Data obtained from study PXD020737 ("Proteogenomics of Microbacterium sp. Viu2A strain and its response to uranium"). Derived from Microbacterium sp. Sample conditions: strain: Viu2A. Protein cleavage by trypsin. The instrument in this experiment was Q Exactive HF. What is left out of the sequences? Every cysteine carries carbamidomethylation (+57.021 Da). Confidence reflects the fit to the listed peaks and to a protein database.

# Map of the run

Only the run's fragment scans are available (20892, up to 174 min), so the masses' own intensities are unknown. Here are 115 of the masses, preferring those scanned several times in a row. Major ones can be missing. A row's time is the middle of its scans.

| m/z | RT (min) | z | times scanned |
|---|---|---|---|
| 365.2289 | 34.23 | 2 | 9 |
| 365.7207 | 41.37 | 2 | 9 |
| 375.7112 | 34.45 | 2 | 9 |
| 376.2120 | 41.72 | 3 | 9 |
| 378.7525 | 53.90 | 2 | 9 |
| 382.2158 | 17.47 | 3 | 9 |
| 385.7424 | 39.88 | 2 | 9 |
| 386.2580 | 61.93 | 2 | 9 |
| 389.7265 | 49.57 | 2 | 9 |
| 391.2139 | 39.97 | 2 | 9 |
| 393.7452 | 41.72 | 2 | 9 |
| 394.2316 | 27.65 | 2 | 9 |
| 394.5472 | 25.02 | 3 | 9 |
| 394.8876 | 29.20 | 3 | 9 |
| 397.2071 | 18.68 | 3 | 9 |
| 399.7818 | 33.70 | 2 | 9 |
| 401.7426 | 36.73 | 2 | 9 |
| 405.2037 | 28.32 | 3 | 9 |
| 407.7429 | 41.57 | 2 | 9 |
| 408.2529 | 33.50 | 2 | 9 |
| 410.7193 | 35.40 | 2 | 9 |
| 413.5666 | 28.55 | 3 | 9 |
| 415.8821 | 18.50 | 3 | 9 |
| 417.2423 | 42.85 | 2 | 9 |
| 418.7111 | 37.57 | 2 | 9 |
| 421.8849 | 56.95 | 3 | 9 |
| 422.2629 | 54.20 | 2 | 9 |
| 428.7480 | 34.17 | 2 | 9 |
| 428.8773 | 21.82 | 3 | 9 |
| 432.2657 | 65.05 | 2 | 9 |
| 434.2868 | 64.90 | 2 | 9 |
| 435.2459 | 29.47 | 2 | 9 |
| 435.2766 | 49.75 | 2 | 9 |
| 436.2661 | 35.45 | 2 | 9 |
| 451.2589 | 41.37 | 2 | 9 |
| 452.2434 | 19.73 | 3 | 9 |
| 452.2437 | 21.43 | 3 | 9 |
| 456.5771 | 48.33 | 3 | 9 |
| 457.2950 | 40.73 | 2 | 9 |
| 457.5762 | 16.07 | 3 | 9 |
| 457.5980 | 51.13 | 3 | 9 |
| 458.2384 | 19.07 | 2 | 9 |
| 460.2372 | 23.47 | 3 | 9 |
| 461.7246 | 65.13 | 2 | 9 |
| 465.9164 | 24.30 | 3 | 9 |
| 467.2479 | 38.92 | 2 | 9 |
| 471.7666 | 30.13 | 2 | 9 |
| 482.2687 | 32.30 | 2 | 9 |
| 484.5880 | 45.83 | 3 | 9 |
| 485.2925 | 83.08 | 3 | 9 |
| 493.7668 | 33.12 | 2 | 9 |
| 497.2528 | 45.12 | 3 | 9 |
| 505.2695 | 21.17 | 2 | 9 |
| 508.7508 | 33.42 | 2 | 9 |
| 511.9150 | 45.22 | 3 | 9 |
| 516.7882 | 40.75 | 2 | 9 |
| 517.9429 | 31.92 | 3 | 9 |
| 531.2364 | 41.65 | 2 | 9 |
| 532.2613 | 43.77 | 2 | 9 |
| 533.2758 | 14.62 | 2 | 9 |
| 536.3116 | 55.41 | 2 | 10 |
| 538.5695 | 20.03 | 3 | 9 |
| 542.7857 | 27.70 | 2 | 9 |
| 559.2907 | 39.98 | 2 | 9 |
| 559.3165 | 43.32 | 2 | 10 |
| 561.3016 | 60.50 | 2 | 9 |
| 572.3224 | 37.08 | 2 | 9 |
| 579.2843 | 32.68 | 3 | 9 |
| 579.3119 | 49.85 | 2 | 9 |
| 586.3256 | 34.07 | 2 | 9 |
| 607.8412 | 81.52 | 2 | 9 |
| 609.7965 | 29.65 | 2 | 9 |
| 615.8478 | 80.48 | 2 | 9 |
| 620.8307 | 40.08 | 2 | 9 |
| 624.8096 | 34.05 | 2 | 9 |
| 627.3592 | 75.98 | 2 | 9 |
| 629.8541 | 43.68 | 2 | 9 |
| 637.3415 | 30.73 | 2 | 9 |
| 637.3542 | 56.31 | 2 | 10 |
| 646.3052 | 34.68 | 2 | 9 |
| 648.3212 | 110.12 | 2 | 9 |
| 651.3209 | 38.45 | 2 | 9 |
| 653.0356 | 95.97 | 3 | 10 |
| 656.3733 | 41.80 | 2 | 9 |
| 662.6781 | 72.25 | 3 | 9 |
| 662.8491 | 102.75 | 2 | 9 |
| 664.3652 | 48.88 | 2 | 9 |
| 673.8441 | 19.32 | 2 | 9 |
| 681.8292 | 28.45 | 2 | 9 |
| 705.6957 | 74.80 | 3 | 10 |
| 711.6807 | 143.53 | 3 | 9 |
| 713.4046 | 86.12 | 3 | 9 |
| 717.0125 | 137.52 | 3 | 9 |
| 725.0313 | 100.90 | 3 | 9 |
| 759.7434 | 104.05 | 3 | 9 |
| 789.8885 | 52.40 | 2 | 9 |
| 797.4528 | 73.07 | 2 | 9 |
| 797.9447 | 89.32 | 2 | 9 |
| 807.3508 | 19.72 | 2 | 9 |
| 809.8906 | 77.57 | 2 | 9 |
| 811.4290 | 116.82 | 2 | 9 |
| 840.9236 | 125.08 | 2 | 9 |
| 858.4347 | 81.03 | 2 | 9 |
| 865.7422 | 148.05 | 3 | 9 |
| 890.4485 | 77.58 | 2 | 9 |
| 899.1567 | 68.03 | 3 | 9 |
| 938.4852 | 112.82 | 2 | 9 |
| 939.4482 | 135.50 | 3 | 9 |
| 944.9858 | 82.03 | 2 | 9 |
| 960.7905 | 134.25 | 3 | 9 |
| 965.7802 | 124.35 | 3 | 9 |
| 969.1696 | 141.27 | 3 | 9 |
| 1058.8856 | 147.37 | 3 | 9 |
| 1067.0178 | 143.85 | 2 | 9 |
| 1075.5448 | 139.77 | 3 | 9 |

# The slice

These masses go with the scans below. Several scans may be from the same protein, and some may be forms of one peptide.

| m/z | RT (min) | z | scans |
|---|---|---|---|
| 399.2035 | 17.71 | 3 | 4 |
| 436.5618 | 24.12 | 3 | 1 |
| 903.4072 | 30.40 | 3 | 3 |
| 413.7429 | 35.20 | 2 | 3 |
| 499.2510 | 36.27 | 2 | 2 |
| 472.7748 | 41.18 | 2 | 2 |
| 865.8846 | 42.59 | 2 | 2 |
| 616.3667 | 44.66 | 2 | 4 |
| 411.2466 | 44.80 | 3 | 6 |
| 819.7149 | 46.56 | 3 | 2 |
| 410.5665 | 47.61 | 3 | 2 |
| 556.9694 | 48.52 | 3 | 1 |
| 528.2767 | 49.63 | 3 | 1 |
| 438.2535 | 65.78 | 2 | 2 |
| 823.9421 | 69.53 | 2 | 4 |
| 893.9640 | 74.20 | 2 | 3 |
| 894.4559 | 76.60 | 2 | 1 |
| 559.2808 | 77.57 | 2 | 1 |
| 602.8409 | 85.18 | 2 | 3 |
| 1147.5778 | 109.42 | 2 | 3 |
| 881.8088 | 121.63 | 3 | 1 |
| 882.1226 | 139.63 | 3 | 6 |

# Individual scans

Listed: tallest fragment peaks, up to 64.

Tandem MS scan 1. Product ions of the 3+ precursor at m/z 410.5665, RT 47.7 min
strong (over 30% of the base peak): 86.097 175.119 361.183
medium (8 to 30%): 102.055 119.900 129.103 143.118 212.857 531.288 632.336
Fragment annotation: 86.097 = immonium L/I, 102.055 = immonium E, 175.119 = y(1), 361.183 = y(3), 531.288 = y(5), 632.336 = y(6)
Likeliest peptide: KLNLETGLADR (90%)
Source protein: Electron transfer flavoprotein subunit beta (fixA, A0A4Y4BAF0, Microbacterium maritypicum)

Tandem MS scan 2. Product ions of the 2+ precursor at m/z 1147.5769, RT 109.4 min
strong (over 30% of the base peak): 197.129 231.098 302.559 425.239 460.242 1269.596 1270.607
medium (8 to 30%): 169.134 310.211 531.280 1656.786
Fragment annotation: 169.134 = VP-CO internal, 197.129 = VP internal, 231.098 = b(2), 310.211 = PVL internal, 425.239 = EVPV internal, 460.242 = y(4), 531.280 = y(5), 1269.596 = y(11)
Likeliest peptide: TEVPVLDGTLPYYSDLAPSEK (60%) or another sequence or form (40%)
Source protein: DNA modification methylase (PWF71_12845, A0AAJ5SH53, Microbacterium maritypicum), if the peptide is right

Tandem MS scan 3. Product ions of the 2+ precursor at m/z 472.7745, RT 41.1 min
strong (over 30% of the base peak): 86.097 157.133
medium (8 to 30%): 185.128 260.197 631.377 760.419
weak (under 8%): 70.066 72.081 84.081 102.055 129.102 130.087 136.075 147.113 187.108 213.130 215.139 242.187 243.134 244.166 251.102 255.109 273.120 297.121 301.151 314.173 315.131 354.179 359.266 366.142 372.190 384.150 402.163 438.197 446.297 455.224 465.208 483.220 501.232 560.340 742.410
Fragment annotation: 72.081 = immonium V, 84.081 = immonium K-NH3, 86.097 = immonium L/I, 102.055 = immonium E, 129.102 = y(1)-H2O, 130.087 = y(1)-NH3, 147.113 = y(1), 157.133 = a(2), 185.128 = b(2), 187.108 = SV internal, 215.139 = y(4)-NH3 2+, 242.187 = y(2)-H2O, 243.134 = LE internal, 255.109 = ANS-H2O internal, 260.197 = y(2), 273.120 = ANS internal, 297.121 = EAN-H2O internal, 301.151 = NSV internal, 314.173 = b(3), 315.131 = EAN internal, 359.266 = y(3), 372.190 = ANSV internal, 402.163 = EANS internal, 446.297 = y(4), 560.340 = y(5), 631.377 = y(6), 742.410 = y(7)-H2O, 760.419 = y(7)
Likeliest peptide: ALEANSVLK (99%)
Source protein: Iron-siderophore ABC transporter substrate-binding protein (PWF71_01890, A0AAJ6APB2, Microbacterium maritypicum)

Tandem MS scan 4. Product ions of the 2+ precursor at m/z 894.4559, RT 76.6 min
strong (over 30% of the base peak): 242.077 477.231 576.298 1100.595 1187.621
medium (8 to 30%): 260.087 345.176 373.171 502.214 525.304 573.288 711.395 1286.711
Fragment annotation: 242.077 = b(3)-H2O, 260.087 = b(3), 345.176 = a(4), 373.171 = b(4), 477.231 = y(5), 502.214 = b(5), 525.304 = PSQVI internal, 576.298 = y(6), 1100.595 = y(11), 1187.621 = y(12)
Likeliest peptide: DSGLEVSPSQVIVTN(+0.98)GGK (85%) or another sequence or form (15%)
Source protein: Aminotransferase (F6W70_03125, A0AAD3ZZ84, Microbacterium maritypicum)

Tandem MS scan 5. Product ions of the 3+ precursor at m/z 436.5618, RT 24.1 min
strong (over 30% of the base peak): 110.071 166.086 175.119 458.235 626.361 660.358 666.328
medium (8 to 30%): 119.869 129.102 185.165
Fragment annotation: 110.071 = immonium H, 175.119 = y(1), 458.235 = y(4), 666.328 = b(7)
Likeliest peptide: AAIHSGELAPGER (90%)
Source protein: GntR family transcriptional regulator (NMQ05_00865, A0ACD4B6S4, Microbacterium maritypicum)

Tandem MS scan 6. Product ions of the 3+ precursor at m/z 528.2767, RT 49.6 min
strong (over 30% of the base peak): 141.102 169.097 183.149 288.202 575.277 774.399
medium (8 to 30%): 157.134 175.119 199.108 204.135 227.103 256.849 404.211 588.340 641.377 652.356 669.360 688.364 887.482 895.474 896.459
Fragment annotation: 175.119 = y(1), 288.202 = y(2), 575.277 = y(5), 641.377 = a(7), 669.360 = b(7), 688.364 = y(6), 895.474 = b(9), 896.459 = y(8)-H2O
Likeliest peptide: IGGRPSTPELGDDLR (90%)
Source protein: Glycosyltransferase 2-like domain-containing protein (MLI01_16540, A0A4Y4B7K1, Microbacterium maritypicum)

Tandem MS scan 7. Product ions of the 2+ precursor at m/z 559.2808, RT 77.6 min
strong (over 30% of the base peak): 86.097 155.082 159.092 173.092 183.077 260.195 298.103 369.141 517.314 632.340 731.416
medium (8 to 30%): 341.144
Fragment annotation: 86.097 = immonium L/I, 159.092 = immonium W, 173.092 = a(2), 183.077 = b(2)-H2O, 260.195 = y(2), 298.103 = b(3)-H2O, 369.141 = b(4)-H2O, 517.314 = y(4), 632.340 = y(5), 731.416 = y(6)
Likeliest peptide: EADAVDAWLK (90%)
Source protein: Glycine betaine ABC transporter substrate-binding protein (F6W70_16165, A0AAD3WZC9, Microbacterium maritypicum)

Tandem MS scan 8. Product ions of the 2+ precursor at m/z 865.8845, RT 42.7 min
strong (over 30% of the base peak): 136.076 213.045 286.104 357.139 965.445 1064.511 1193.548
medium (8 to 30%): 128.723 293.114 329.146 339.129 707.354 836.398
Fragment annotation: 136.076 = immonium Y, 286.104 = b(3)-H2O, 293.114 = YE internal, 357.139 = b(4)-H2O, 707.354 = y(7), 836.398 = y(8), 965.445 = y(9), 1064.511 = y(10), 1193.548 = y(11)
Likeliest peptide: ESSAYEVEEDGSTVTK (90%)
Source protein: DNA gyrase subunit B (gyrB, A0A4Y4B511, Microbacterium maritypicum)

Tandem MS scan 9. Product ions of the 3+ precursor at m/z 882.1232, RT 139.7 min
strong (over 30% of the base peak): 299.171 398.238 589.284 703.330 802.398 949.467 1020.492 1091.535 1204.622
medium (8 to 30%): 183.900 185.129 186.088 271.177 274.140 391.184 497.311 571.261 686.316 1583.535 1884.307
Fragment annotation: 185.129 = AL internal, 186.088 = b(2), 271.177 = a(3), 299.171 = b(3), 391.184 = y(3), 398.238 = b(4), 497.311 = b(5), 571.261 = y(5)-H2O, 589.284 = y(5), 703.330 = y(6), 802.398 = y(7), 949.467 = y(8), 1020.492 = y(9), 1091.535 = y(10), 1204.622 = y(11)
Likeliest peptide: NALVVATEDGSVGNLIAAFVNPTDEK (90%)
Source protein: DNA modification methylase (PWF71_12845, A0AAJ5SH53, Microbacterium maritypicum)

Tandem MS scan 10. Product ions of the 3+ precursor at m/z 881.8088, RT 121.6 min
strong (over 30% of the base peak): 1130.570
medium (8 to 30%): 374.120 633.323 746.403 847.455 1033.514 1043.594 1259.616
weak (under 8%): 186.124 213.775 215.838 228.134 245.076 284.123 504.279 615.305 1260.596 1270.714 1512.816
Fragment annotation: 186.124 = b(2), 228.134 = LN internal, 284.123 = EPG internal, 504.279 = y(4), 615.305 = y(5)-H2O, 633.323 = y(5), 746.403 = y(6), 847.455 = y(7), 1033.514 = y(9), 1043.594 = b(10), 1130.570 = y(10), 1259.616 = y(11), 1270.714 = b(12)
Likeliest peptide: GKVFNVIGEVLNLEPGETIEVTER picked at isotope +1 (90%)
Source protein: F0F1 ATP synthase subunit beta (atpD, A0ACD4B2A3, Microbacterium maritypicum)

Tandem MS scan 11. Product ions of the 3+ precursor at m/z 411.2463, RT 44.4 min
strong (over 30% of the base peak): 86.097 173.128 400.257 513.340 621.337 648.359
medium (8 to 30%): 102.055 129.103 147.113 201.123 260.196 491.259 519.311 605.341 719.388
Fragment annotation: 86.097 = immonium L/I, 102.055 = immonium E, 129.103 = y(1)-H2O, 147.113 = y(1), 173.128 = LS-CO internal, 201.123 = LS internal, 260.196 = y(2), 400.257 = b(4), 513.340 = b(5), 519.311 = y(5), 648.359 = y(6), 719.388 = y(7)
Likeliest peptide: KLSAIAESATLK (99%)
Source protein: Aminotransferase (F6W70_03125, A0AAD3ZZ84, Microbacterium maritypicum)

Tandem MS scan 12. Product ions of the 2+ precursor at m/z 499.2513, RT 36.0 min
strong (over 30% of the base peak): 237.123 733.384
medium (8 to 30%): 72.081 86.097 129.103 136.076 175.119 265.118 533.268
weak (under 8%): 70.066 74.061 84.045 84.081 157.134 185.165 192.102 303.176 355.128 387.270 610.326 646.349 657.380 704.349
Fragment annotation: 74.061 = a(1), 84.045 = immonium E-H2O, 86.097 = immonium L/I, 136.076 = immonium Y, 175.119 = y(1), 237.123 = a(2), 265.118 = b(2), 303.176 = y(3), 533.268 = y(5), 646.349 = y(6), 733.384 = y(7)
Likeliest peptide: TYSLTEAGR (98%)
Source protein: PadR family transcriptional regulator (PWF71_01240, A0AAJ5VBQ6, Microbacterium maritypicum)

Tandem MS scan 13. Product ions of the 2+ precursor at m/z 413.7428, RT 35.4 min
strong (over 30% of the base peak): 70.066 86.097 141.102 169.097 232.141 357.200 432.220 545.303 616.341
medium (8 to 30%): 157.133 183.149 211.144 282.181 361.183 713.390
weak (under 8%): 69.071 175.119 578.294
Fragment annotation: 70.066 = immonium P, 86.097 = immonium L/I, 141.102 = PA-CO internal, 169.097 = PA internal, 175.119 = y(1), 183.149 = a(2), 211.144 = b(2), 232.141 = y(2), 282.181 = b(3), 357.200 = y(7) 2+, 361.183 = y(3), 432.220 = y(4), 545.303 = y(5), 616.341 = y(6), 713.390 = y(7)
Likeliest peptide: IPAIAEGR (99%)
Source protein: Iron-siderophore ABC transporter substrate-binding protein (PWF71_01890, A0AAJ6APB2, Microbacterium maritypicum)

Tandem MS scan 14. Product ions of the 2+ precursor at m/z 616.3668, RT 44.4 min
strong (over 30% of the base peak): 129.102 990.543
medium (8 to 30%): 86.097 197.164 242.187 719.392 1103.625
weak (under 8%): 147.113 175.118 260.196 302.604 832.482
The same neutral mass as scan 11, at another charge and at about the same time. The peaks in common include scan 11's y(1), y(2) and y(7).
Fragment annotation: 86.097 = immonium L/I, 129.102 = y(1)-H2O, 147.113 = y(1), 242.187 = b(2), 260.196 = y(2), 719.392 = y(7), 832.482 = y(8), 990.543 = y(10), 1103.625 = y(11)
Likeliest peptide: KLSAIAESATLK (99%)
Source protein: Aminotransferase (F6W70_03125, A0AAD3ZZ84, Microbacterium maritypicum)

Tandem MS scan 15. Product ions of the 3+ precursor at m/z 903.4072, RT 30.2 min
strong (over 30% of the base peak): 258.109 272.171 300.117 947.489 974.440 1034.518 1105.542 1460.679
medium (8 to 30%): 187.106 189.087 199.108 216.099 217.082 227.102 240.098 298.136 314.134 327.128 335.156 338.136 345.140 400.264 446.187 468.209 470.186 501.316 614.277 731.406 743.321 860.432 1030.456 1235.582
Fragment annotation: 187.106 = SV internal, 189.087 = b(2), 199.108 = EP-CO internal, 216.099 = QS internal, 217.082 = SE internal, 227.102 = EP internal, 240.098 = EQ-H2O internal, 258.109 = EQ internal, 272.171 = y(2), 300.117 = b(3)-H2O, 314.134 = PES internal, 327.128 = SEQ-H2O internal, 345.140 = SEQ internal, 400.264 = y(3), 446.187 = b(4), 501.316 = y(4), 614.277 = b(6)-H2O, 731.406 = y(6), 743.321 = b(7)-H2O, 860.432 = y(7), 947.489 = y(8), 974.440 = y(18) 2+, 1030.456 = y(19)-NH3 2+, 1034.518 = y(9), 1105.542 = y(10), 1460.679 = y(13)
Likeliest peptide: TSEQSVEPESSSPEEASSEETTKPR (99%)
Source protein: 1-acyl-sn-glycerol-3-phosphate acyltransferase (NMQ05_10675, A0ACD4B290, Microbacterium maritypicum)

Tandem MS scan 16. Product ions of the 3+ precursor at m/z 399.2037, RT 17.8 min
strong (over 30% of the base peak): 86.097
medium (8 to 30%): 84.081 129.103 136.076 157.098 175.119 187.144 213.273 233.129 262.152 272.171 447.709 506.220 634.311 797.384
Fragment annotation: 84.081 = immonium K-NH3, 86.097 = immonium L/I, 136.076 = immonium Y, 175.119 = y(1), 187.144 = a(2), 262.152 = y(2), 506.220 = y(4), 634.311 = y(5), 797.384 = y(6)
Likeliest peptide: ITSPYKDESR (99%)
Source protein: Septation protein SepH (sepH, A0ACD4BB07, Microbacterium maritypicum)

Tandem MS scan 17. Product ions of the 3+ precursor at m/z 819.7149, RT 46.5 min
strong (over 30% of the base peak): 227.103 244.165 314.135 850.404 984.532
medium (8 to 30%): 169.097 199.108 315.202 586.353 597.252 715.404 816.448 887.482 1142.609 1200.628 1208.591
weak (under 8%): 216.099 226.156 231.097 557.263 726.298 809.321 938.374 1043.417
Fragment annotation: 169.097 = PA internal, 199.108 = a(2), 216.099 = NT internal, 226.156 = y(2)-H2O, 227.103 = b(2), 231.097 = ET internal, 244.165 = y(2), 314.135 = b(3), 315.202 = y(3), 586.353 = y(6), 597.252 = b(6), 715.404 = y(7), 726.298 = b(7), 816.448 = y(8), 887.482 = y(9), 938.374 = b(9)-H2O, 984.532 = y(10), 1043.417 = b(10), 1142.609 = y(12)
Likeliest peptide: PESPADETESNTGGTPATEGTIAPK (99%)
Source protein: DNA gyrase subunit B (gyrB, A0A4Y4B511, Microbacterium maritypicum)

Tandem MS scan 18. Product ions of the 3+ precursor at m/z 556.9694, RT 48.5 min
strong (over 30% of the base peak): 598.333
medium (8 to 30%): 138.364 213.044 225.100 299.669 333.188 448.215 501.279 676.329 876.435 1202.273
Fragment annotation: 299.669 = y(6) 2+, 501.279 = y(5), 598.333 = y(6)
Likeliest peptide: KDVSLAASVEAPASAPR (60%) or another sequence or form (40%)
Source protein: ATP-dependent zinc metalloprotease FtsH (ftsH, A0AAD3ZYA3, Microbacterium maritypicum), if the peptide is right

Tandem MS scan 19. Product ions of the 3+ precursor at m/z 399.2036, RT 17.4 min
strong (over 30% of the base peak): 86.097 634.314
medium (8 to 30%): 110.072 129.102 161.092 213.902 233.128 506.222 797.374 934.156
Same precursor as scan 16 and at about the same time. Shared peaks include scan 16's y(4), y(5) and y(6).
Fragment annotation: 86.097 = immonium L/I, 506.222 = y(4), 634.314 = y(5), 797.374 = y(6)
Likeliest peptide: ITSPYKDESR (90%)
Source protein: Septation protein SepH (sepH, A0ACD4BB07, Microbacterium maritypicum)

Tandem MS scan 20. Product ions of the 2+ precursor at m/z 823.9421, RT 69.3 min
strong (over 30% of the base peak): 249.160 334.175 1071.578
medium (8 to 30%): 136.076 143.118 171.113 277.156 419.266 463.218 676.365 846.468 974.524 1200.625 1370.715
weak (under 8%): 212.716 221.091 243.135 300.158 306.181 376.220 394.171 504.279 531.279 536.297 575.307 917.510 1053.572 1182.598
Fragment annotation: 136.076 = immonium Y, 143.118 = GI-CO internal, 171.113 = GI internal, 221.091 = YG internal, 243.135 = IE internal, 249.160 = a(2), 277.156 = b(2), 300.158 = GIE internal, 306.181 = a(3), 334.175 = b(3), 376.220 = y(3), 463.218 = YGIE internal, 504.279 = y(4), 536.297 = y(11) 2+, 575.307 = y(5), 676.365 = y(6), 846.468 = y(8), 917.510 = y(9), 974.524 = y(10), 1053.572 = y(11)-H2O, 1071.578 = y(11), 1182.598 = y(12)-H2O, 1200.625 = y(12), 1370.715 = y(14)
Likeliest peptide: IYGIEPGAGLTAQTQK (99%)
Source protein: Glycine betaine ABC transporter substrate-binding protein (F6W70_16165, A0AAD3WZC9, Microbacterium maritypicum)

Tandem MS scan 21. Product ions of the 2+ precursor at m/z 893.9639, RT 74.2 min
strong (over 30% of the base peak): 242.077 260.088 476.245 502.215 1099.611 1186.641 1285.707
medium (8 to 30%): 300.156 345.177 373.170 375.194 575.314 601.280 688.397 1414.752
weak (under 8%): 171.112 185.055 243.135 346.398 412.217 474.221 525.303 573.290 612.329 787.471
Relative to scan 4, the neutral mass is about 0.98 Da lighter. Recurring here: that scan's b(3), b(4) and b(5). Shifted by that mass: scan 4's y(5) to 476.245, y(6) to 575.314, y(11) to 1099.611, y(12) to 1186.641.
Fragment annotation: 171.112 = GL internal, 185.055 = b(2)-H2O, 242.077 = b(3)-H2O, 243.135 = LE internal, 260.088 = b(3), 300.156 = GLE internal, 345.177 = a(4), 373.170 = b(4), 375.194 = y(4), 412.217 = PSQV internal, 474.221 = a(5), 476.245 = y(5), 502.215 = b(5), 525.303 = PSQVI internal, 573.290 = a(6), 575.314 = y(6), 601.280 = b(6), 688.397 = y(7), 787.471 = y(8), 1099.611 = y(11), 1186.641 = y(12), 1285.707 = y(13), 1414.752 = y(14)
Likeliest peptide: DSGLEVSPSQVIVTNGGK (99%)
Source protein: Aminotransferase (F6W70_03125, A0AAD3ZZ84, Microbacterium maritypicum)

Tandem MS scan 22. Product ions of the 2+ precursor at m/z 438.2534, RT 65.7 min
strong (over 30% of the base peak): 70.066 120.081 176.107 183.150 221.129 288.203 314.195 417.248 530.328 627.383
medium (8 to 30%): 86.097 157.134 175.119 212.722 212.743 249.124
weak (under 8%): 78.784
Fragment annotation: 70.066 = immonium P, 86.097 = immonium L/I, 120.081 = immonium F, 175.119 = y(1), 221.129 = a(2), 249.124 = b(2), 288.203 = y(2), 314.195 = y(5) 2+, 417.248 = y(3), 530.328 = y(4), 627.383 = y(5)
Likeliest peptide: FTPLELR (85%) or FTPIELR (15%)
Source protein: ferredoxin--NADP(+) reductase (PWF71_13845, A0AAJ5SKX8, Microbacterium maritypicum)

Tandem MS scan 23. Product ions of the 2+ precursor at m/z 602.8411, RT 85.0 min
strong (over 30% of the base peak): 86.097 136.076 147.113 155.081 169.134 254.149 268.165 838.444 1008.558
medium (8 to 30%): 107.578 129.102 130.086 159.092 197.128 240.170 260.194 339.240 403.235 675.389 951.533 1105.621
Fragment annotation: 86.097 = immonium L/I, 129.102 = y(1)-H2O, 130.086 = y(1)-NH3, 136.076 = immonium Y, 147.113 = y(1), 155.081 = PG internal, 159.092 = immonium W, 169.134 = a(2), 197.128 = b(2), 254.149 = b(3), 260.194 = y(2), 268.165 = PGI internal, 675.389 = y(6), 838.444 = y(7), 951.533 = y(8), 1008.558 = y(9), 1105.621 = y(10)
Likeliest peptide: VPGIYATGWIK (85%) or VPGLYATGWIK (15%)
Source protein: ferredoxin--NADP(+) reductase (PWF71_13845, A0AAJ5SKX8, Microbacterium maritypicum)

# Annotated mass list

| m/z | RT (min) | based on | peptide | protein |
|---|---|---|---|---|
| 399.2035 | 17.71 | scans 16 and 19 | ITSPYKDESR | sepH |
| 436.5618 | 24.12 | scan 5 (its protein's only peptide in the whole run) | AAIHSGELAPGER | GntR family transcriptional regulator (A0ACD4B6S4) (rests on one peptide) |
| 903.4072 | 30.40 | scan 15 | TSEQSVEPESSSPEEASSEETTKPR | 1-acyl-sn-glycerol-3-phosphate acyltransferase (A0ACD4B290) |
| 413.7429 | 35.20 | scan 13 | IPAIAEGR | Iron-siderophore ABC transporter substrate-binding protein (A0AAJ6APB2) |
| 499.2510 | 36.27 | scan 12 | TYSLTEAGR | PadR family transcriptional regulator (A0AAJ5VBQ6) |
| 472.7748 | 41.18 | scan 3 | ALEANSVLK | Iron-siderophore ABC transporter substrate-binding protein (A0AAJ6APB2) |
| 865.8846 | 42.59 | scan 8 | ESSAYEVEEDGSTVTK | gyrB |
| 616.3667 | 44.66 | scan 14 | KLSAIAESATLK | Aminotransferase (A0AAD3ZZ84) |
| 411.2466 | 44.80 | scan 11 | KLSAIAESATLK | Aminotransferase (A0AAD3ZZ84) |
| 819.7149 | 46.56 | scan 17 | PESPADETESNTGGTPATEGTIAPK | gyrB |
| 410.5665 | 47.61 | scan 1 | KLNLETGLADR | fixA |
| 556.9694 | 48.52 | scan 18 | KDVSLAASVEAPASAPR (uncertain) | ftsH, if the peptide is right |
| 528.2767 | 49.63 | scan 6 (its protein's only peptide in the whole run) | IGGRPSTPELGDDLR | Glycosyltransferase 2-like domain-containing protein (A0A4Y4B7K1) (rests on one peptide) |
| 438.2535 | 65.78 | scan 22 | FTPLELR | ferredoxin--NADP(+) reductase (A0AAJ5SKX8) |
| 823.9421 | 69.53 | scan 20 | IYGIEPGAGLTAQTQK | Glycine betaine ABC transporter substrate-binding protein (A0AAD3WZC9) |
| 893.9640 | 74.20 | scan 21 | DSGLEVSPSQVIVTNGGK | Aminotransferase (A0AAD3ZZ84) |
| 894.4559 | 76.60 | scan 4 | DSGLEVSPSQVIVTN(+0.98)GGK | Aminotransferase (A0AAD3ZZ84) |
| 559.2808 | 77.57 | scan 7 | EADAVDAWLK | Glycine betaine ABC transporter substrate-binding protein (A0AAD3WZC9) |
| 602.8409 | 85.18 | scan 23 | VPGIYATGWIK | ferredoxin--NADP(+) reductase (A0AAJ5SKX8) |
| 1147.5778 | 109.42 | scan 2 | TEVPVLDGTLPYYSDLAPSEK (uncertain) | DNA modification methylase (A0AAJ5SH53), if the peptide is right |
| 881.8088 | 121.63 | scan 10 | GKVFNVIGEVLNLEPGETIEVTER picked at isotope +1 | atpD |
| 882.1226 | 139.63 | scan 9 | NALVVATEDGSVGNLIAAFVNPTDEK | DNA modification methylase (A0AAJ5SH53) |

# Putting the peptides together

- Scans 3 and 13: 2 peptides of Iron-siderophore ABC transporter substrate-binding protein (PWF71_01890, A0AAJ6APB2, Microbacterium maritypicum). These scans cover residues 199-207 and 296-303 of its 341 residues.
- Scans 4, 11, 14 and 21: 2 peptides of Aminotransferase (F6W70_03125, A0AAD3ZZ84, Microbacterium maritypicum). These scans cover residues 10-21 and 88-105 of its 399 residues.
- Scans 7 and 20: 2 peptides of Glycine betaine ABC transporter substrate-binding protein (F6W70_16165, A0AAD3WZC9, Microbacterium maritypicum). These scans cover residues 153-168 and 280-289 of its 301 residues.
- Scans 8 and 17: 2 peptides of DNA gyrase subunit B (gyrB, A0A4Y4B511, Microbacterium maritypicum). These scans cover residues 3-27 and 240-255 of its 689 residues.
- Scans 22 and 23: 2 peptides of ferredoxin--NADP(+) reductase (PWF71_13845, A0AAJ5SKX8, Microbacterium maritypicum). These scans cover residues 203-209 and 357-367 of its 457 residues.